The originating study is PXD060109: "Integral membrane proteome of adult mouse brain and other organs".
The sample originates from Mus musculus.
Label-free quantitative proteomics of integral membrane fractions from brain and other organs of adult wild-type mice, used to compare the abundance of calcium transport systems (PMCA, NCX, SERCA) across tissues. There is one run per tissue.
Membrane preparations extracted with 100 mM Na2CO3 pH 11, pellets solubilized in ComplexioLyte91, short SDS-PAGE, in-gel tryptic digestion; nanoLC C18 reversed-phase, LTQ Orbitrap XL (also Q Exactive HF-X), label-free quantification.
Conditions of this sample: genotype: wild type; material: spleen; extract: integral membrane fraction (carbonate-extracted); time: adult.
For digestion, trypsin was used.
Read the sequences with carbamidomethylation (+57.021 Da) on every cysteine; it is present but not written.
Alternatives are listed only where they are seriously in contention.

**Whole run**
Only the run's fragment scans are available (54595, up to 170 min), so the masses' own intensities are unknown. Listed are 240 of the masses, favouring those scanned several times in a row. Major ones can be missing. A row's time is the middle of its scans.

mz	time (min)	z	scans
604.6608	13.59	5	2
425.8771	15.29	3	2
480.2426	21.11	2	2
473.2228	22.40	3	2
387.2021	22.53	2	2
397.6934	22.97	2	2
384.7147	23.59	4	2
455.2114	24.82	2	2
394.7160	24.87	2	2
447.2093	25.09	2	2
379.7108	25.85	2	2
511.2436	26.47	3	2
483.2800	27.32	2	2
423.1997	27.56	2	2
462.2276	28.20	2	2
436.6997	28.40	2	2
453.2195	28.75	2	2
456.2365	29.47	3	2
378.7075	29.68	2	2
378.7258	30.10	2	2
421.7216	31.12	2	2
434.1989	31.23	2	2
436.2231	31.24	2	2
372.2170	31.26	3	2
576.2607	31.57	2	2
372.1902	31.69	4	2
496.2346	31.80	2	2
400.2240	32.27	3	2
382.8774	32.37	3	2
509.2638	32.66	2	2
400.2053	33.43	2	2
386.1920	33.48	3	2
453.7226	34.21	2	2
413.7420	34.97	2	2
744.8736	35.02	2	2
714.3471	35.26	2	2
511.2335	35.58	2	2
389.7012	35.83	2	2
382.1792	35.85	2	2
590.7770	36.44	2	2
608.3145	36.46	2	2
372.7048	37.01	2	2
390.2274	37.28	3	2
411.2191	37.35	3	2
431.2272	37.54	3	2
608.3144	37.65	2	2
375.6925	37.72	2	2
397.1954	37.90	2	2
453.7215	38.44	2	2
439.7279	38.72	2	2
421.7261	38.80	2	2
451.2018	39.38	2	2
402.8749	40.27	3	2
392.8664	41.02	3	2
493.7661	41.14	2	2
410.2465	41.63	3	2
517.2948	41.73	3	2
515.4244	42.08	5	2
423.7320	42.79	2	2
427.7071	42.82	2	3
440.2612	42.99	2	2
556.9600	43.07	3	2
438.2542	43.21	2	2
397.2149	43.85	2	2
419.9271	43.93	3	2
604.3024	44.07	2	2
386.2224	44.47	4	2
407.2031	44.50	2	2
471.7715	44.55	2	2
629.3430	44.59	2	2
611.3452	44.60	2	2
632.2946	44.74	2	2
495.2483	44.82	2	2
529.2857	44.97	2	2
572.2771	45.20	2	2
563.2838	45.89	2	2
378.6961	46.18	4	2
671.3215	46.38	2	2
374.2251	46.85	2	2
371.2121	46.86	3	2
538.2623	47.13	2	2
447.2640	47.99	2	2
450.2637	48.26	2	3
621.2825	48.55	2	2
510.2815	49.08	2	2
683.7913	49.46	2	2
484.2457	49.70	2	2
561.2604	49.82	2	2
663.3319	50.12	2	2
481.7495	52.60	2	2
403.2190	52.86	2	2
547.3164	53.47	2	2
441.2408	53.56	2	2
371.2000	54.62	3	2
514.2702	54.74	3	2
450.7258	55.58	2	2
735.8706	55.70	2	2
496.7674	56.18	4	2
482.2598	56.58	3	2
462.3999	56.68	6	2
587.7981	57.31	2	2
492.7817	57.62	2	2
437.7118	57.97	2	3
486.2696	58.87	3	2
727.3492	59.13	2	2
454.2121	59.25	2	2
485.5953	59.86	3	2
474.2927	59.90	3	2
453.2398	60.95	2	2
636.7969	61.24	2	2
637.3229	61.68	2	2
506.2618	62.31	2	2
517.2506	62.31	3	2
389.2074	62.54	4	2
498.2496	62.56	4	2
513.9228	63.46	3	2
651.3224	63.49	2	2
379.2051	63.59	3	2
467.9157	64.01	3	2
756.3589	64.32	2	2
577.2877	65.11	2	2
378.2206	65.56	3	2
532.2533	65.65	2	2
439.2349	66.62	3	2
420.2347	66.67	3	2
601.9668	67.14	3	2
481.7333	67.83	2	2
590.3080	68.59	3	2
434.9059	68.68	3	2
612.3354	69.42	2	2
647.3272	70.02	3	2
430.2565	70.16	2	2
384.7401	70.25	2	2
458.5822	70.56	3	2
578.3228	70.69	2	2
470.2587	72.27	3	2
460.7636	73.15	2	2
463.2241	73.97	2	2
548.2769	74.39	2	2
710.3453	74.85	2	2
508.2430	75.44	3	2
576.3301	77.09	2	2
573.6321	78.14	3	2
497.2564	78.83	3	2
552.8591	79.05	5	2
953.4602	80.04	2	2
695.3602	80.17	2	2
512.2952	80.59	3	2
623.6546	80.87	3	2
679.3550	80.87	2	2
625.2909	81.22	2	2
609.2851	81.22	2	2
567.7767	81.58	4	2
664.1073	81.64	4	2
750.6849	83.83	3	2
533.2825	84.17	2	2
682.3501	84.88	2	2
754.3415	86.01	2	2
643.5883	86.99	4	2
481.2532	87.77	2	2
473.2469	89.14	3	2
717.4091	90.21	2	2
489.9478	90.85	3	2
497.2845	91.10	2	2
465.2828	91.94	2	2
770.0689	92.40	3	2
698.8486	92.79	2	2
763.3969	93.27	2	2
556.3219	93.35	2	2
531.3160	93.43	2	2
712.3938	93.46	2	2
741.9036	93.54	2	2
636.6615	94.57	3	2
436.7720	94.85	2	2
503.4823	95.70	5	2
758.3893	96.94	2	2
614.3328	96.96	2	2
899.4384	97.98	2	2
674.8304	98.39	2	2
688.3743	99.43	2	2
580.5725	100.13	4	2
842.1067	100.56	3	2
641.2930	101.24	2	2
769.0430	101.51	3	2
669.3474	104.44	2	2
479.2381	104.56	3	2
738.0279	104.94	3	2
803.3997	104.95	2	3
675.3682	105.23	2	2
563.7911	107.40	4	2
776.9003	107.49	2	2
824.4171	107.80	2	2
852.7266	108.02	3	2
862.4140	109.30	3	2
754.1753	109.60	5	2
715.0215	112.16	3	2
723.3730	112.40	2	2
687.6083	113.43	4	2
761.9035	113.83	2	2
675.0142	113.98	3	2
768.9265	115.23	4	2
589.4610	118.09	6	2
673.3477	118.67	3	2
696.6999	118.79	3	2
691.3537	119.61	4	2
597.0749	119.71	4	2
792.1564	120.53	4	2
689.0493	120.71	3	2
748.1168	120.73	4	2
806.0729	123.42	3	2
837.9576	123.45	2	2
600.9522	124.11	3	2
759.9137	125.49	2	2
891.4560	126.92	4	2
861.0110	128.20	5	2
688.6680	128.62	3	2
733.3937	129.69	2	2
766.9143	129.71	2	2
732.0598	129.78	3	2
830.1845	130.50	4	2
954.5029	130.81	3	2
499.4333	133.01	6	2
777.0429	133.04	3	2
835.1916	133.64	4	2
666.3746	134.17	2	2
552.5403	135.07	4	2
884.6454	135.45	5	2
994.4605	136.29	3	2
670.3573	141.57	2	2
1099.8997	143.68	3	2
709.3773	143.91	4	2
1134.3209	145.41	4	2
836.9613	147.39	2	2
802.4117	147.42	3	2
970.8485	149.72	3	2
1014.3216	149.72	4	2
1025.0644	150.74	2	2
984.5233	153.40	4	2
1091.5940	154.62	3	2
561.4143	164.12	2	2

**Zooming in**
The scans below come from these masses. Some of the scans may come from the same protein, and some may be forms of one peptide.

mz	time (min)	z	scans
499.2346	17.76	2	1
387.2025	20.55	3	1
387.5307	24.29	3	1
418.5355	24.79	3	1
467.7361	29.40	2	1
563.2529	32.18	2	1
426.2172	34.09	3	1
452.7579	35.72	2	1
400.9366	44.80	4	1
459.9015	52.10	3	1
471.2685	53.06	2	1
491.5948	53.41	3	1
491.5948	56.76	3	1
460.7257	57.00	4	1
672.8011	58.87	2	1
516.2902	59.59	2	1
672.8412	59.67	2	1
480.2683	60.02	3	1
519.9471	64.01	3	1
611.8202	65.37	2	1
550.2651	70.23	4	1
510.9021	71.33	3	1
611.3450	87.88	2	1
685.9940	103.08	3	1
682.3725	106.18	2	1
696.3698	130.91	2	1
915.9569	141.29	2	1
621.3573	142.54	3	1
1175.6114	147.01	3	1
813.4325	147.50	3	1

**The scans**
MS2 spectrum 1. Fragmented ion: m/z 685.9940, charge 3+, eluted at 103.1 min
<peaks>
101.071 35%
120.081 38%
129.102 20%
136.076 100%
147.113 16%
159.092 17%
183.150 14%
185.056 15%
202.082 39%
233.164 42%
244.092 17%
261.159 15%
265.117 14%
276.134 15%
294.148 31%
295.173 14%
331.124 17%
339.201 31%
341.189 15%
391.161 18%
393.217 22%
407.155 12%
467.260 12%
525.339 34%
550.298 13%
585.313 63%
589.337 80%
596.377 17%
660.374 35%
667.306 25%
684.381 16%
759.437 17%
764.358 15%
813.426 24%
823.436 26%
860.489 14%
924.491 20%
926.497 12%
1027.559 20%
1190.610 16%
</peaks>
Top hit: SNEYGDTVYTIEVPFHGK
Confidence: 99%
Alternatives: none in contention
Peak identities:
147.113: y_1
341.189: y_3
585.313: y_5
684.381: y_6
813.426: y_7
926.497: y_8
1027.559: y_9
1190.610: y_10
202.082: b_2
331.124: b_3
129.102: y_1-H2O
185.056: b_2-NH3
407.155: internal-NEY
120.081: imm. F
136.076: imm. Y

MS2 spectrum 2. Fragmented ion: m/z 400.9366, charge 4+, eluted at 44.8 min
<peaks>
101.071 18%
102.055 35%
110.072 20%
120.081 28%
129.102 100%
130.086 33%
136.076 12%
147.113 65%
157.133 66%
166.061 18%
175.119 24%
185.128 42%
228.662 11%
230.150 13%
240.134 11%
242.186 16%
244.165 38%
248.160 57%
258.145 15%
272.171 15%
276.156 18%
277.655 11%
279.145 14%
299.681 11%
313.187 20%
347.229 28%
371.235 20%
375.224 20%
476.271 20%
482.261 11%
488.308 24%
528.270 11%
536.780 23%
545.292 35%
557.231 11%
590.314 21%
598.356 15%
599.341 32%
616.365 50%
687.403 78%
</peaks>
Top hit: no peptide assigned

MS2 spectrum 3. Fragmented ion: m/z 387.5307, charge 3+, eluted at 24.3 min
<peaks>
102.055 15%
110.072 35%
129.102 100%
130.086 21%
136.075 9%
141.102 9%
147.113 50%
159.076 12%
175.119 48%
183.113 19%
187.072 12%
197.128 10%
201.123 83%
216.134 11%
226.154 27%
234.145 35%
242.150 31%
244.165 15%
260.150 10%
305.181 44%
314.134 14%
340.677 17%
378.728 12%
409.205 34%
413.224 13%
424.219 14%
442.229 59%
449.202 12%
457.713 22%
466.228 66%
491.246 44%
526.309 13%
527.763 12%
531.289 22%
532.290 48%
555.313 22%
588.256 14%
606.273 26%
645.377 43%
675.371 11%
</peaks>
Top hit: KPSELN[Deamidated]GEASK
Confidence: 99%
Alternatives: none in contention
Peak identities:
147.113: y_1
234.145: y_2
305.181: y_3
491.246: y_5
606.273: y_6
226.154: b_2
442.229: b_4
555.313: b_5
129.102: y_1-H2O
130.086: y_1-NH3
216.134: y_2-H2O
588.256: y_6-H2O
424.219: b_4-H2O
314.134: internal-PSE
102.055: imm. E

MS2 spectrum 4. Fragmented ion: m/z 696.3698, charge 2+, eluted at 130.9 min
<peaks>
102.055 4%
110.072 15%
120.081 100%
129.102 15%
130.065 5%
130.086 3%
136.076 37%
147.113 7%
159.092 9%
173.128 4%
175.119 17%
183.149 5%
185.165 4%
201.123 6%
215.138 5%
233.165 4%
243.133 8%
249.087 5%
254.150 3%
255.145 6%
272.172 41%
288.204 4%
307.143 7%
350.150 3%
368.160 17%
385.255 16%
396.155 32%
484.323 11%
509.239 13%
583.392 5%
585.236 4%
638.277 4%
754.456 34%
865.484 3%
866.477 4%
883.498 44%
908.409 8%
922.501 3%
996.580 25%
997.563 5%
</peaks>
Top hit: [Formyl]-YGFIEGNVVIPR
Confidence: 90%
Alternatives: none in contention
Peak identities:
175.119: y_1
272.172: y_2
385.255: y_3
484.323: y_4
583.392: y_5
754.456: y_7
883.498: y_8
996.580: y_9
249.087: b_2
396.155: b_3
509.239: b_4
638.277: b_5
908.409: b_8
255.145: y_2-NH3
865.484: y_8-H2O
866.477: y_8-NH3
368.160: a_3
215.138: internal-IE-CO
243.133: internal-IE
102.055: imm. E
120.081: imm. F
136.076: imm. Y

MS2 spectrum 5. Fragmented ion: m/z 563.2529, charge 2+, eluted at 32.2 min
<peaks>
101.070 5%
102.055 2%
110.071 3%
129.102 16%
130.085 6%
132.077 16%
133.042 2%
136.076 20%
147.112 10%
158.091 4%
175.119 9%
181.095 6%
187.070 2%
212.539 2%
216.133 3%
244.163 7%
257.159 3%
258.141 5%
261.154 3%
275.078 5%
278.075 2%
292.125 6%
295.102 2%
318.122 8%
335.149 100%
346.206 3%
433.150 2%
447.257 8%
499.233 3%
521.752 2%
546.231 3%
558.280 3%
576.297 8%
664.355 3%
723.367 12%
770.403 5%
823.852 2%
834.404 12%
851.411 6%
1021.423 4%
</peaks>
Top hit: NCQFETAQK
Confidence: 99%
Alternatives: none in contention
Peak identities:
147.112: y_1
346.206: y_3
447.257: y_4
576.297: y_5
723.367: y_6
851.411: y_7
275.078: b_2
129.102: y_1-H2O
130.085: y_1-NH3
257.159: y_2-H2O
258.141: y_2-NH3
558.280: y_5-H2O
834.404: y_7-NH3
101.070: imm. Q
102.055: imm. E
133.042: imm. C(cam)

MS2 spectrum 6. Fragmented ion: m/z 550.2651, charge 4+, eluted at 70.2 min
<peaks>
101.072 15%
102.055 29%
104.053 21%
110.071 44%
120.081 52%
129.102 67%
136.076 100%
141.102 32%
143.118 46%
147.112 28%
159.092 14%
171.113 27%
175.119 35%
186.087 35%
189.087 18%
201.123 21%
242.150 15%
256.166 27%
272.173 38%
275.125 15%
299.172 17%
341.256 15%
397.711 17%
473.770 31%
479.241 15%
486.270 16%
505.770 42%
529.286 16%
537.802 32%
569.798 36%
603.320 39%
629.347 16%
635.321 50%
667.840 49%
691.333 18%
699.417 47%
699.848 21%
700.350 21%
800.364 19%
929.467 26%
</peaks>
Top hit: ANLQCNVEMQAINM[Oxidation]HRPR
Confidence: 90%
Alternatives: none in contention
Peak identities:
175.119: y_1
272.173: y_2
505.770: y_8++
569.798: y_9++
635.321: y_10++
699.848: y_11++
186.087: b_2
299.172: b_3
800.364: b_7
473.770: y_8-CH4SO++
537.802: y_9-CH4SO++
603.320: y_10-CH4SO++
667.840: y_11-CH4SO++
691.333: y_11-NH3++
101.072: imm. Q
102.055: imm. E
104.053: imm. M
110.071: imm. H
700.350: y_11++ 13C

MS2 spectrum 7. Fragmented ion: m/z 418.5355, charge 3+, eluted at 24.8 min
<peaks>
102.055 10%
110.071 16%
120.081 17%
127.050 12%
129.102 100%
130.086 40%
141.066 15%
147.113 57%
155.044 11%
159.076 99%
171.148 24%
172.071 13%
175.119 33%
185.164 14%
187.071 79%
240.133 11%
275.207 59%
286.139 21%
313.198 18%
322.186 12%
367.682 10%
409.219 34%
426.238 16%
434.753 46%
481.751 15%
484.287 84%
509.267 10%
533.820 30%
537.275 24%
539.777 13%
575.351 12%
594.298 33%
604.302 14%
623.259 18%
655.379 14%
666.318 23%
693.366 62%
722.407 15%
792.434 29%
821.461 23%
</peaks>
Top hit: NCQFETAQKK
Confidence: 90%
Alternatives: none in contention
Peak identities:
147.113: y_1
275.207: y_2
575.351: y_5
426.238: y_7++
129.102: y_1-H2O
130.086: y_1-NH3
481.751: y_8-NH3++
102.055: imm. E
120.081: imm. F

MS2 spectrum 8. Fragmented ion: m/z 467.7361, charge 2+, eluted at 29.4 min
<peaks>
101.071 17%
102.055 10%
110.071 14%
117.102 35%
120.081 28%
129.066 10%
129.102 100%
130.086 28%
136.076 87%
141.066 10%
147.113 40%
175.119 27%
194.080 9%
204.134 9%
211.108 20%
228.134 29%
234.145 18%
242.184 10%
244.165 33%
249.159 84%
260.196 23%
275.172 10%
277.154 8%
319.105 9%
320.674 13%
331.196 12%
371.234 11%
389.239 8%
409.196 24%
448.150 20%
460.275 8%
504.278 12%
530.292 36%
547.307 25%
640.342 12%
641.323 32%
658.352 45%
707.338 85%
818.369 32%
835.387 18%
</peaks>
Top hit: VQCSAELK
Confidence: 99%
Alternatives: none in contention
Peak identities:
147.113: y_1
260.196: y_2
389.239: y_3
460.275: y_4
547.307: y_5
707.338: y_6
228.134: b_2
129.102: y_1-H2O
130.086: y_1-NH3
242.184: y_2-H2O
818.369: y_7-NH3
409.196: y_7-H2O++
211.108: b_2-NH3
319.105: internal-CSA
448.150: internal-CSAE
101.071: imm. Q
102.055: imm. E

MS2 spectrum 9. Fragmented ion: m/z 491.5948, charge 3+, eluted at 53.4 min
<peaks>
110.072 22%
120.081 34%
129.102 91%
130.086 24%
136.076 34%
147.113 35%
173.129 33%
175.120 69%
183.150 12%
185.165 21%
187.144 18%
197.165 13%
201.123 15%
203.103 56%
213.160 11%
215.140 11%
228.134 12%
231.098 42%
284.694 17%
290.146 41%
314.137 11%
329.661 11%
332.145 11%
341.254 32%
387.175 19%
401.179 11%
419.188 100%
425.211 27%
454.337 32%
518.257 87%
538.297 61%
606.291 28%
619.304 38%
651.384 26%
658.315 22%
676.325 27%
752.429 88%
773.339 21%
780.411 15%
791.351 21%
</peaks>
Top hit: KLVINGGN[Deamidated]GTVEDR
Confidence: 75%
Alternatives: KLVIN[Deamidated]GGNGTVEDR [20%]
Positional isomers that this scan does not fully resolve.
Peak identities (best match):
175.120: y_1
290.146: y_2
419.188: y_3
518.257: y_4
619.304: y_5
676.325: y_6
791.351: y_7
341.254: b_3
454.337: b_4
284.694: b_5++
401.179: y_3-H2O
658.315: y_6-H2O
329.661: y_6-H2O++
773.339: y_7-H2O
387.175: y_7-H2O++
173.129: internal-TV-CO
185.165: internal-LV-CO
201.123: internal-TV
213.160: internal-LV
228.134: internal-IN

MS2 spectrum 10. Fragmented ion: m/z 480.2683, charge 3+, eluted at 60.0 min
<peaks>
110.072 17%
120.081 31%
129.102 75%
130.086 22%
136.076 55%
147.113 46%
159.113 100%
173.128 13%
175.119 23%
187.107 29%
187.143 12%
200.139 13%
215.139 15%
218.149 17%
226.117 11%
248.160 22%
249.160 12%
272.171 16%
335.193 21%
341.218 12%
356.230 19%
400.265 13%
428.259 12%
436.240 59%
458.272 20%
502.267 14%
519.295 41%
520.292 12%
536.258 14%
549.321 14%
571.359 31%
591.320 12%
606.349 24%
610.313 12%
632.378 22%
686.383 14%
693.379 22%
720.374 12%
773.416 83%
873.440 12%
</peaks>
Top hit: KNIYLNSGLTSTK
Confidence: 99%
Alternatives: none in contention
Peak identities:
147.113: y_1
248.160: y_2
335.193: y_3
436.240: y_4
549.321: y_5
606.349: y_6
693.379: y_7
356.230: b_3
519.295: b_4
632.378: b_5
129.102: y_1-H2O
130.086: y_1-NH3
226.117: b_2-NH3
502.267: b_4-NH3
873.440: b_8-NH3
136.076: imm. Y

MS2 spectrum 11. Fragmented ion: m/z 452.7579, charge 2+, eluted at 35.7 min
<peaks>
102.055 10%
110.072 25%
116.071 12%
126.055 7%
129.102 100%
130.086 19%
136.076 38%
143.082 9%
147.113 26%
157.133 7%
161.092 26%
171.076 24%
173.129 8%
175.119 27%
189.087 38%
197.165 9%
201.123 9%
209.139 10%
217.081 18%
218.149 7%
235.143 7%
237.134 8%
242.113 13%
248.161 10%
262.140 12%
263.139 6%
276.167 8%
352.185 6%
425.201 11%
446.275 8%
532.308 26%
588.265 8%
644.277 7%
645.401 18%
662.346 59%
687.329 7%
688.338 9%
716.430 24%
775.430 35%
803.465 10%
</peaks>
Top hit: TSAITNVAK
Confidence: 99%
Alternatives: none in contention
Peak identities:
147.113: y_1
218.149: y_2
532.308: y_5
716.430: y_7
803.465: y_8
189.087: b_2
129.102: y_1-H2O
130.086: y_1-NH3
201.123: y_2-NH3
171.076: b_2-H2O
242.113: b_3-H2O
161.092: a_2

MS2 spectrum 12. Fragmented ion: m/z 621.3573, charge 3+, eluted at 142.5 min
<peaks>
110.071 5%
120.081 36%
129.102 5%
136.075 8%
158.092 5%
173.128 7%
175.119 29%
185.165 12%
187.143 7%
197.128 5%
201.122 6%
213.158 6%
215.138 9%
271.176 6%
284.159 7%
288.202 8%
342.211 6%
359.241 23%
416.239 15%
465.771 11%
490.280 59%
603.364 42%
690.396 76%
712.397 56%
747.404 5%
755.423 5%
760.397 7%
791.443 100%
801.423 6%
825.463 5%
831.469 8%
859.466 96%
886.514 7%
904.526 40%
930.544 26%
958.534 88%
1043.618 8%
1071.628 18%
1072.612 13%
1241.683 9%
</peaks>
Top hit: VLDRLDFVLTSLMALR
Confidence: 99%
Alternatives: none in contention
Peak identities:
175.119: y_1
288.202: y_2
359.241: y_3
490.280: y_4
603.364: y_5
690.396: y_6
791.443: y_7
904.526: y_8
213.158: b_2
712.397: b_6
859.466: b_7
958.534: b_8
1071.628: b_9
158.092: y_1-NH3
271.176: y_2-NH3
342.211: y_3-NH3
886.514: y_8-H2O
1241.683: b_11-H2O
185.165: a_2
831.469: a_7
930.544: a_8
1043.618: a_9
173.128: internal-SL-CO
187.143: internal-LT-CO
197.128: internal-LT-H2O
201.122: internal-SL
215.138: internal-LT
120.081: imm. F

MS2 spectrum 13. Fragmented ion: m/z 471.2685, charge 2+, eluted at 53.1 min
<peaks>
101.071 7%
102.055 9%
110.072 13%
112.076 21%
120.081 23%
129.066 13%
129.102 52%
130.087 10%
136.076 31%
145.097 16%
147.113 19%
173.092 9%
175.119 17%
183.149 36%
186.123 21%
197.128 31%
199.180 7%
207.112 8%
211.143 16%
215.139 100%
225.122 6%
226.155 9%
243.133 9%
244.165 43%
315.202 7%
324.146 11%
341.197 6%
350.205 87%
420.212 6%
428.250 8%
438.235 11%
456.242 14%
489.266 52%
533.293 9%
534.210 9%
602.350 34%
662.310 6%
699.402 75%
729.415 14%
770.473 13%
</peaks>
Top hit: EIPLSSAPK
Confidence: 99%
Alternatives: none in contention
Peak identities:
147.113: y_1
244.165: y_2
315.202: y_3
489.266: y_5
602.350: y_6
699.402: y_7
350.205: y_7++
243.133: b_2
129.102: y_1-H2O
130.087: y_1-NH3
226.155: y_2-H2O
341.197: y_7-H2O++
225.122: b_2-H2O
102.055: a_1
215.139: a_2
183.149: internal-IP-CO
211.143: internal-IP
456.242: internal-PLSSA

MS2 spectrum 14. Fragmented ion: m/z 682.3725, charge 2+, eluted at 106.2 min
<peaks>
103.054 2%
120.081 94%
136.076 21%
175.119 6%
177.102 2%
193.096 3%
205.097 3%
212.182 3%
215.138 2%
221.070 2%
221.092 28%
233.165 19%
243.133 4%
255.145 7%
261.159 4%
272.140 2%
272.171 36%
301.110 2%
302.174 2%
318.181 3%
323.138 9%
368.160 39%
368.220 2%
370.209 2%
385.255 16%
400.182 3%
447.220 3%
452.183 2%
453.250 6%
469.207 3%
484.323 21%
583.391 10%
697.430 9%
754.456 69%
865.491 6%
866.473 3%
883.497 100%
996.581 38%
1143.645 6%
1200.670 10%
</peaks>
Against scan 4, the neutral mass is about 27.99 Da lighter. Recurring here: that scan's y_1, y_2, y_3, y_4, y_5, y_7, y_8 and y_9. Moved by the same mass: scan 4's b_2 to 221.092, b_3 to 368.160.
Top hit: YGFIEGNVVIPR
Confidence: 99%
Alternatives: none in contention
Peak identities:
175.119: y_1
272.171: y_2
385.255: y_3
484.323: y_4
583.391: y_5
697.430: y_6
754.456: y_7
883.497: y_8
996.581: y_9
1143.645: y_10
1200.670: y_11
221.092: b_2
368.160: b_3
255.145: y_2-NH3
865.491: y_8-H2O
866.473: y_8-NH3
193.096: a_2
177.102: internal-GF-CO
205.097: internal-GF
215.138: internal-IE-CO
233.165: internal-FI-CO
243.133: internal-IE
261.159: internal-FI
318.181: internal-GFI
370.209: internal-GNVV
400.182: internal-EGNV
447.220: internal-GFIE
120.081: imm. F
136.076: imm. Y

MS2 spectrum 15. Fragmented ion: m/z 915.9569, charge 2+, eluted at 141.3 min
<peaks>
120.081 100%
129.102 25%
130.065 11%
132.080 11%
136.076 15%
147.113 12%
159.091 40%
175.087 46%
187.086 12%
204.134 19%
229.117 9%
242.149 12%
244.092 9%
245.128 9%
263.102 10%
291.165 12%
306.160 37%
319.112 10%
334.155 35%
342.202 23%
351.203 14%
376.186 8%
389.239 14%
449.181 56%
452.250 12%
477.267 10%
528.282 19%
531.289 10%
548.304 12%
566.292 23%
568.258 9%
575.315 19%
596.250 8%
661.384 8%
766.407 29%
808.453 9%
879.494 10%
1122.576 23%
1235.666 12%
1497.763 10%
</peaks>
Top hit: FWDFIDQLSINTFGK
Confidence: 99%
Alternatives: none in contention
Peak identities:
147.113: y_1
204.134: y_2
351.203: y_3
452.250: y_4
566.292: y_5
766.407: y_7
879.494: y_8
1122.576: y_10
1235.666: y_11
1497.763: y_13
334.155: b_2
449.181: b_3
596.250: b_4
129.102: y_1-H2O
306.160: a_2
568.258: a_4
229.117: internal-ID
242.149: internal-QL
244.092: internal-DQ
263.102: internal-DF
376.186: internal-DFI
120.081: imm. F
159.091: imm. W

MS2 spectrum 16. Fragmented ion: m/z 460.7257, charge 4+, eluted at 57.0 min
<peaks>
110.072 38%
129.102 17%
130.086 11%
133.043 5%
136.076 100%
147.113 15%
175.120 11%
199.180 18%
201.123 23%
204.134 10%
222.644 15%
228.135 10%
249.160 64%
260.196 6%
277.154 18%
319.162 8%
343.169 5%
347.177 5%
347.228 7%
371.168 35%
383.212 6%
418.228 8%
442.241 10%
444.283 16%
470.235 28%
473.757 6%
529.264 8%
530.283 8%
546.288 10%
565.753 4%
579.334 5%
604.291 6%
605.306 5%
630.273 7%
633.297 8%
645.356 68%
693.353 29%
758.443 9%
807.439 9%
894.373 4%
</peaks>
Top hit: unidentified

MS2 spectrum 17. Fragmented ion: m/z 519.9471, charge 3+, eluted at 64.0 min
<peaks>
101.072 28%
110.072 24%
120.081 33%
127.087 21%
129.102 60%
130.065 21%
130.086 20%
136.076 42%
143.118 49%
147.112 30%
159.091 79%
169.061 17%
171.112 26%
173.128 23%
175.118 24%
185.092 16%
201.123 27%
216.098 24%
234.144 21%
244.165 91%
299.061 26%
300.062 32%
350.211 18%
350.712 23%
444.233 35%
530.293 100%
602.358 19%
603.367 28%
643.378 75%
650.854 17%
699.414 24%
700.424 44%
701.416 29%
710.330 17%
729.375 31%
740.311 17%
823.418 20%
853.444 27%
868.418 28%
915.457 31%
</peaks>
Top hit: KKDEDLWISAQPK
Confidence: 99%
Alternatives: none in contention
Peak identities:
147.112: y_1
244.165: y_2
530.293: y_5
643.378: y_6
129.102: b_2++
729.375: b_6
915.457: b_7
130.086: y_1-NH3
101.072: imm. Q
159.091: imm. W

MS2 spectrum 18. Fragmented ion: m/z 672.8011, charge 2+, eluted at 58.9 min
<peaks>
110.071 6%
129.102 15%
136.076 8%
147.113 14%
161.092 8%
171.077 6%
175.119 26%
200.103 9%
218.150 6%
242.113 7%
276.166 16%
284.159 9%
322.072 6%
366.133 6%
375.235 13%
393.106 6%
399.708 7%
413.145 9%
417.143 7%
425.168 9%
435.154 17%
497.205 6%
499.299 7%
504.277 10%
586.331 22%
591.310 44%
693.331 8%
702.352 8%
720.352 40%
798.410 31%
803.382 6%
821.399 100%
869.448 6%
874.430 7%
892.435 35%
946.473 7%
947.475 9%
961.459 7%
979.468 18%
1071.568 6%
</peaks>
Top hit: HEETAGEESEVK
Confidence: 35%
Alternatives: other [65%]
Peak identities:
147.113: y_1
591.310: y_5
720.352: y_6
497.205: b_4
129.102: y_1-H2O
110.071: imm. H
Another precursor seems to contribute: GSGTGHPVPGVAQAPDSPAGVR (3+, m/z 672.01): y_1 175.119, y_5 499.299, y_6 586.331, b_8 693.331, y_8 798.410, y_9 869.448, b_11 946.473

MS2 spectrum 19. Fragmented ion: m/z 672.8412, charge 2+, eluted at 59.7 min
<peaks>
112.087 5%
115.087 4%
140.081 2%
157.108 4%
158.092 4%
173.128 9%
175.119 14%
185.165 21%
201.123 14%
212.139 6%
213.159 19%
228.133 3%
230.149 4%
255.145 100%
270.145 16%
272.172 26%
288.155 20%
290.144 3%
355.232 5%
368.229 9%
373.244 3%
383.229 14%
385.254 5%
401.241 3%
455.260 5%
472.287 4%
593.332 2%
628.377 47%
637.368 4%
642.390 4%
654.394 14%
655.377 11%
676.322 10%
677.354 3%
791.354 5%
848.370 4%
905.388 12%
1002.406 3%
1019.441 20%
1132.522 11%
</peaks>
Top hit: LVINGGN[Deamidated]GTVEDR
Confidence: 99%
Alternatives: none in contention
Peak identities:
175.119: y_1
290.144: y_2
676.322: y_6
791.354: y_7
848.370: y_8
905.388: y_9
1019.441: y_10
1132.522: y_11
213.159: b_2
157.108: y_1-H2O
158.092: y_1-NH3
1002.406: y_10-NH3
185.165: a_2
112.087: imm. R-NH3

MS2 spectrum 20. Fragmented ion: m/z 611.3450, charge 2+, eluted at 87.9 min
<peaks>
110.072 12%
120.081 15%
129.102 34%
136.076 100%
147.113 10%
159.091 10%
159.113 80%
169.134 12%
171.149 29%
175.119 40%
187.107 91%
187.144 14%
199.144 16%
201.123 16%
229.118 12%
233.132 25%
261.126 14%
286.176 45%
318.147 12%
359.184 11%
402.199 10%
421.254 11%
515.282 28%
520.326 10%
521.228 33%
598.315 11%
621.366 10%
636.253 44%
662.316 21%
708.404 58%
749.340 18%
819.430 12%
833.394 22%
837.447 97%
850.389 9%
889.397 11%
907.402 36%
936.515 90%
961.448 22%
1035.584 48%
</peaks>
Top hit: SVVVESTVVFR
Confidence: 99%
Alternatives: none in contention
Peak identities:
175.119: y_1
421.254: y_3
520.326: y_4
621.366: y_5
708.404: y_6
837.447: y_7
936.515: y_8
1035.584: y_9
187.107: b_2
286.176: b_3
819.430: y_7-H2O
159.113: a_2
171.149: internal-VV-CO
199.144: internal-VV
201.123: internal-TV
229.118: internal-VE
120.081: imm. F

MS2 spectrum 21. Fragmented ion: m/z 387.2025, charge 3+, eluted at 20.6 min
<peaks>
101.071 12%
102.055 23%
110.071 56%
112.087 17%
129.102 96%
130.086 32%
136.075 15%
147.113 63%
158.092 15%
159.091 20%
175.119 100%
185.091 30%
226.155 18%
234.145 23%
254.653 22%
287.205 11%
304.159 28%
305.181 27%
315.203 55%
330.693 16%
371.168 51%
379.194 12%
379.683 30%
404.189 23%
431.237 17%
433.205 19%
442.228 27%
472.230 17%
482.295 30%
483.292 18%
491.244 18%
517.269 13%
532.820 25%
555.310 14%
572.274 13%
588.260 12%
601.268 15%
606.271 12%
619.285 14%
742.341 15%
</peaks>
Relative to scan 3, the neutral mass is about 0.98 Da lighter. The peaks in common include that scan's b_2, b_4, b_5, y_1, y_2, y_3 and y_5.
Top hit: KPSELNGEASK
Confidence: 99%
Alternatives: none in contention
Peak identities:
147.113: y_1
234.145: y_2
305.181: y_3
491.244: y_5
226.155: b_2
442.228: b_4
555.310: b_5
129.102: y_1-H2O
130.086: y_1-NH3
588.260: y_6-NH3
102.055: imm. E

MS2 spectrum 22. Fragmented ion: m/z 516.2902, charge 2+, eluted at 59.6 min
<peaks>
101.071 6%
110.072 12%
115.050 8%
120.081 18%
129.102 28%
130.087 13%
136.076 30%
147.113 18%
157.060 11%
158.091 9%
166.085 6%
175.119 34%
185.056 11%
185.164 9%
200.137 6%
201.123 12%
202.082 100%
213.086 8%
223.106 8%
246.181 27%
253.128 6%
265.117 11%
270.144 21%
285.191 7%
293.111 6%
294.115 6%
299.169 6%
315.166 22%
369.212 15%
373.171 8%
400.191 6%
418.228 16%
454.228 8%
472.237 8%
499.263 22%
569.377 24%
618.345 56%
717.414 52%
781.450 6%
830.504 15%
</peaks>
Top hit: SNIVTVGDVK
Confidence: 99%
Alternatives: none in contention
Peak identities:
147.113: y_1
246.181: y_2
418.228: y_4
618.345: y_6
717.414: y_7
830.504: y_8
202.082: b_2
315.166: b_3
129.102: y_1-H2O
130.087: y_1-NH3
185.056: b_2-NH3
201.123: internal-VT
373.171: internal-TVGD

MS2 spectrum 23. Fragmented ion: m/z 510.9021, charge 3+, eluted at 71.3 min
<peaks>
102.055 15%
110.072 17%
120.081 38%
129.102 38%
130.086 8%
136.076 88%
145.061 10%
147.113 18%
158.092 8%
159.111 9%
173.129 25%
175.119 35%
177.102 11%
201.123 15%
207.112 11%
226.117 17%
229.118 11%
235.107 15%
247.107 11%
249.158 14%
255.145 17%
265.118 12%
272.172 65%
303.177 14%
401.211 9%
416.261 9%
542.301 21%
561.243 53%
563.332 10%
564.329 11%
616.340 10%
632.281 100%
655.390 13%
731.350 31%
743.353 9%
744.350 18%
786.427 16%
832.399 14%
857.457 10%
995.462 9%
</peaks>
Top hit: GSVEYYTVACEPR
Confidence: 99%
Alternatives: none in contention
Peak identities:
175.119: y_1
272.172: y_2
401.211: y_3
561.243: y_4
632.281: y_5
731.350: y_6
832.399: y_7
995.462: y_8
145.061: b_2
158.092: y_1-NH3
255.145: y_2-NH3
226.117: b_3-H2O
173.129: internal-TV-CO
201.123: internal-TV
229.118: internal-VE
247.107: internal-YT-H2O
265.118: internal-YT
102.055: imm. E
136.076: imm. Y

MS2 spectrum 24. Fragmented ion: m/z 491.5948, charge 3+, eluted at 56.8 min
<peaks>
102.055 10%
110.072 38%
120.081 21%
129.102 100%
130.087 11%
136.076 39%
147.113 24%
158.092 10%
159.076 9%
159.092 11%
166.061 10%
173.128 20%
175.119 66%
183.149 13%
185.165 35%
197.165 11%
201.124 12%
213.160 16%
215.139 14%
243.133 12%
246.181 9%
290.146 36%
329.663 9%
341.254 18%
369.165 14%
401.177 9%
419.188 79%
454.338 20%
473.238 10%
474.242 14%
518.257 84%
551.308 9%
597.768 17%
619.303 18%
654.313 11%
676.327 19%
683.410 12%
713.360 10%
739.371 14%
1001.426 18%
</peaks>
Compared with scan 19, this peptide measures about 128.09 Da heavier. The peaks in common include scan 19's y_1, y_2 and y_6. Shifted by that mass: that scan's b_2 to 341.254 (b_3 here).
Top hit: KLVIN[Deamidated]GGNGTVEDR
Confidence: 90%
Alternatives: KLVINGGN[Deamidated]GTVEDR [5%]
Positional isomers that this scan does not fully resolve.
Peak identities (best match):
175.119: y_1
290.146: y_2
419.188: y_3
518.257: y_4
619.303: y_5
676.327: y_6
341.254: b_3
454.338: b_4
683.410: b_7
158.092: y_1-NH3
401.177: y_3-H2O
329.663: y_6-H2O++
1001.426: y_10-H2O
159.076: internal-GT
173.128: internal-TV-CO
185.165: internal-LV-CO
201.124: internal-TV
213.160: internal-LV
102.055: imm. E

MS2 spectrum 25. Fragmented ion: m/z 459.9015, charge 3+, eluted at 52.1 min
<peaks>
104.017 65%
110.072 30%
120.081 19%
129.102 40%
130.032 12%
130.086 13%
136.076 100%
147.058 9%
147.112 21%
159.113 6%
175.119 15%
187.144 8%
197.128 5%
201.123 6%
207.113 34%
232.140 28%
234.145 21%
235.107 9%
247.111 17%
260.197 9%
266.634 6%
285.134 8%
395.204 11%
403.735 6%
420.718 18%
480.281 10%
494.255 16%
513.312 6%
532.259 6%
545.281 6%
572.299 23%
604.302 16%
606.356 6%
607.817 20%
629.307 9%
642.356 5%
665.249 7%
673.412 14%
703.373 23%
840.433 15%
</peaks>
Top hit: YAGVFHVEKN[Deamidated]GR
Confidence: 98%
Alternatives: none in contention
Peak identities:
175.119: y_1
232.140: y_2
604.302: y_5
703.373: y_6
840.433: y_7
420.718: y_7++
494.255: y_8++
572.299: y_10++
607.817: y_11++
235.107: b_2
207.113: a_2
285.134: internal-FH
110.072: imm. H
120.081: imm. F
136.076: imm. Y

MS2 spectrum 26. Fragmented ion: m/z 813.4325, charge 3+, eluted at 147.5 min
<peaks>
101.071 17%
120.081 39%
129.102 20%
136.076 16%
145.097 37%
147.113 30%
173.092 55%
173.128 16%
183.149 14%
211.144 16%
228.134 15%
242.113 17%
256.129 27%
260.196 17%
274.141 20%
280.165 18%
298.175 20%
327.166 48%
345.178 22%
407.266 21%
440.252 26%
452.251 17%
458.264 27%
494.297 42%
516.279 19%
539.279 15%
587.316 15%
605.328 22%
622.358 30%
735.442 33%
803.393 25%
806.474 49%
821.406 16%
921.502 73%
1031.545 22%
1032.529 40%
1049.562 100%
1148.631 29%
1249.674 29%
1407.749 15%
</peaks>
Top hit: TATALFESPLSATVQDALQSFLK
Confidence: 99%
Alternatives: none in contention
Peak identities:
147.113: y_1
260.196: y_2
407.266: y_3
494.297: y_4
622.358: y_5
735.442: y_6
806.474: y_7
921.502: y_8
1049.562: y_9
1148.631: y_10
1249.674: y_11
1407.749: y_13
173.092: b_2
274.141: b_3
345.178: b_4
458.264: b_5
605.328: b_6
821.406: b_8
1031.545: b_10
129.102: y_1-H2O
452.251: y_8-H2O++
1032.529: y_9-NH3
516.279: y_9-H2O++
256.129: b_3-H2O
327.166: b_4-H2O
440.252: b_5-H2O
587.316: b_6-H2O
803.393: b_8-H2O
145.097: a_2
183.149: internal-PL-CO
211.144: internal-PL
228.134: internal-VQ
280.165: internal-SPL-H2O
298.175: internal-SPL
101.071: imm. Q
120.081: imm. F

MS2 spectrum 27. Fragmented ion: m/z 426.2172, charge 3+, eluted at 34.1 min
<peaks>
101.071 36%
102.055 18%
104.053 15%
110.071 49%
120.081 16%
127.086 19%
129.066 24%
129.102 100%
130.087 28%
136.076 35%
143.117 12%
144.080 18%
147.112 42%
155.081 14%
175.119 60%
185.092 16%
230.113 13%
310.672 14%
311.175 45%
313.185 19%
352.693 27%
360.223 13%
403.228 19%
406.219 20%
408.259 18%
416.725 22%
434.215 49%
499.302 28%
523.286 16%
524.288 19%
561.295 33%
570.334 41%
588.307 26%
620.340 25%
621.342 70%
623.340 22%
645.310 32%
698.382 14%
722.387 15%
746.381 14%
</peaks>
Top hit: RGGYPGGAGTVER
Confidence: 99%
Alternatives: none in contention
Peak identities:
175.119: y_1
403.228: y_3
561.295: y_5
746.381: y_8
434.215: b_4
645.310: b_7
406.219: a_4
230.113: internal-AGT
102.055: imm. E
136.076: imm. Y

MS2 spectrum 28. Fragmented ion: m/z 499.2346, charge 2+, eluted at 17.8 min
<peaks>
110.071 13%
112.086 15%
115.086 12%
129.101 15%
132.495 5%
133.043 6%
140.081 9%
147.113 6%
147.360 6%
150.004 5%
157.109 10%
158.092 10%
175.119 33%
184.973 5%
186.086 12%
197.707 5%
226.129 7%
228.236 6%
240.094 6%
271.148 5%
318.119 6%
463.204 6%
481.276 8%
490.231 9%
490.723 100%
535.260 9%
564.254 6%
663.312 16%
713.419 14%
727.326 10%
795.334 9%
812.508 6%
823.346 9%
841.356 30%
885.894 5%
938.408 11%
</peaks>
Top hit: RNYTQCR
Confidence: 99%
Alternatives: none in contention
Peak identities:
175.119: y_1
463.204: y_3
564.254: y_4
727.326: y_5
841.356: y_6
271.148: b_2
535.260: b_4
663.312: b_5
823.346: b_6
157.109: y_1-H2O
158.092: y_1-NH3
318.119: y_2-NH3
490.231: parent-H2O++
490.723: parent-NH3++
112.086: imm. R-NH3
133.043: imm. C(cam)

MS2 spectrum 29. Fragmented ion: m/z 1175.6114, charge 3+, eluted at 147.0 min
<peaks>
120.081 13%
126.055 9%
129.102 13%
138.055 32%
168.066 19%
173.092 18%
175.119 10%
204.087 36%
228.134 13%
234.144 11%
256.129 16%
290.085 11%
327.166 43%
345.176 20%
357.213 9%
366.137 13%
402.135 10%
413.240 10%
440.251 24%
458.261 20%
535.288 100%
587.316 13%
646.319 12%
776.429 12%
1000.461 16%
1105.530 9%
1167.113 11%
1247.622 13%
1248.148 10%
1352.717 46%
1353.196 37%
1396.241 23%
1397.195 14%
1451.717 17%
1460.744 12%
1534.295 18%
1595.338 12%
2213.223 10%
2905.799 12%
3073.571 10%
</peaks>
Against scan 26, this peptide measures about 1086.54 Da heavier. Shared peaks include that scan's b_2, b_4 and b_5.
Top hit: TATALFESPLSATVQDALQSFLKAEELQPGFSK
Confidence: 90%
Alternatives: none in contention
Peak identities:
234.144: y_2
535.288: y_5
776.429: y_7
1352.717: y_25++
1396.241: y_26++
1460.744: y_27++
1534.295: y_28++
173.092: b_2
345.176: b_4
458.261: b_5
129.102: y_1-H2O
646.319: y_6-NH3
256.129: b_3-H2O
327.166: b_4-H2O
440.251: b_5-H2O
587.316: b_6-H2O
228.134: internal-VQ
357.213: internal-ATAL
120.081: imm. F

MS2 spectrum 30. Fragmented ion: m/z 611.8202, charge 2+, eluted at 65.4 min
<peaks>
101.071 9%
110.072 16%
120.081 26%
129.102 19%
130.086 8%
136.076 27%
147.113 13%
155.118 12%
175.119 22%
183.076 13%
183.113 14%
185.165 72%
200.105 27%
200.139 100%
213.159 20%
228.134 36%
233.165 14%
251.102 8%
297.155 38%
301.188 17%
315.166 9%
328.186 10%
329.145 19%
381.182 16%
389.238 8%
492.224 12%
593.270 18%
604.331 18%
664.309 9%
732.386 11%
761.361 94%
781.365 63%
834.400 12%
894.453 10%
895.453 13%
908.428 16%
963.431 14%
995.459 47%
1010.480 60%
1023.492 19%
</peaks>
Top hit: LVDYQSQLEK
Confidence: 99%
Alternatives: none in contention
Peak identities:
147.113: y_1
389.238: y_3
604.331: y_5
732.386: y_6
895.453: y_7
1010.480: y_8
213.159: b_2
328.186: b_3
834.400: b_7
129.102: y_1-H2O
130.086: y_1-NH3
185.165: a_2
101.071: imm. Q
136.076: imm. Y

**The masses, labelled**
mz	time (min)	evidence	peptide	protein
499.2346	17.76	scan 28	RNYTQCR	Ear6
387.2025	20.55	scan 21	KPSELNGEASK	Cd44
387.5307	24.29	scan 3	KPSELN[Deamidated]GEASK	Cd44
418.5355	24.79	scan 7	NCQFETAQKK	Adam17
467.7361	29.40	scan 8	VQCSAELK	Fzd1
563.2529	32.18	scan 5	NCQFETAQK	Adam17
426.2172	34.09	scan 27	RGGYPGGAGTVER	Fzd1
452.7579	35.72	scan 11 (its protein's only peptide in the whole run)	TSAITNVAK	Dapl1 (rests on one peptide)
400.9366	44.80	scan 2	unlabelled	-
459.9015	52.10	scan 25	YAGVFHVEKN[Deamidated]GR	Cd44
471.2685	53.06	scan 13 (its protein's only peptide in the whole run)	EIPLSSAPK	Sys1 (rests on one peptide)
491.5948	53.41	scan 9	KLVINGGN[Deamidated]GTVEDR (site uncertain)	Cd44
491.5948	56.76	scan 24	KLVIN[Deamidated]GGNGTVEDR (site uncertain)	Cd44
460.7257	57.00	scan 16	unlabelled	-
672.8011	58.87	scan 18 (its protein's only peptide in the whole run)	HEETAGEESEVK (only a guess)	Tmf1, if the peptide is right (rests on one peptide)
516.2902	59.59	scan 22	SNIVTVGDVK	Utrn
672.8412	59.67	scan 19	LVINGGN[Deamidated]GTVEDR	Cd44
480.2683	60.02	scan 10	KNIYLNSGLTSTK	Adam17
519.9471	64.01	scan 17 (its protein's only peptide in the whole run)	KKDEDLWISAQPK	RIKEN cDNA 4930523C07 gene (E9Q2T4) (rests on one peptide)
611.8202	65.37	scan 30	LVDYQSQLEK	Utrn
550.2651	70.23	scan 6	ANLQCNVEMQAINM[Oxidation]HRPR	Ear6
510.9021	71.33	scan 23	GSVEYYTVACEPR	Ear6
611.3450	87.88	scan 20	SVVVESTVVFR	Muc1
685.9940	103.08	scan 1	SNEYGDTVYTIEVPFHGK	Stard3
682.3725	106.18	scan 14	YGFIEGNVVIPR	Cd44
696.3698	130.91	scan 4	[Formyl]-YGFIEGNVVIPR	Cd44
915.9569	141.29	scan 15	FWDFIDQLSINTFGK	Adam17
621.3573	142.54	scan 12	VLDRLDFVLTSLMALR	Rmdn3
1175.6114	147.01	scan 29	TATALFESPLSATVQDALQSFLKAEELQPGFSK	Rmdn3
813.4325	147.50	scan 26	TATALFESPLSATVQDALQSFLK	Rmdn3

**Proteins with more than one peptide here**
- Scans 3, 4, 9, 14, 19, 21, 24 and 25: 5 peptides of CD44 antigen (Cd44, P15379). These scans cover residues 32-43, 81-92 and 717-741 of its 778 residues.
- Scans 5, 7, 10 and 15: 4 peptides of Disintegrin and metalloproteinase domain-containing protein 17 (Adam17, Q9Z0F8). These scans cover residues 376-388, 524-533 and 652-666 of its 827 residues.
- Scans 6, 23 and 28: 3 peptides of Ear6 protein (Ear6, Q923L7). These scans cover residues 43-60, 113-119 and 124-136 of its 155 residues.
- Scans 8 and 27: 2 peptides of Frizzled-1 (Fzd1, O70421). These scans cover residues 154-161 and 254-266 of its 642 residues.
- Scans 12, 26 and 29: 3 peptides of Regulator of microtubule dynamics protein 3 (Rmdn3, Q3UJU9). These scans cover residues 90-105 and 387-419 of its 470 residues.
- Scans 22 and 30: 2 peptides of Utrophin (Utrn, E9Q6R7). These scans cover residues 1099-1108 and 2249-2258 of its 3430 residues.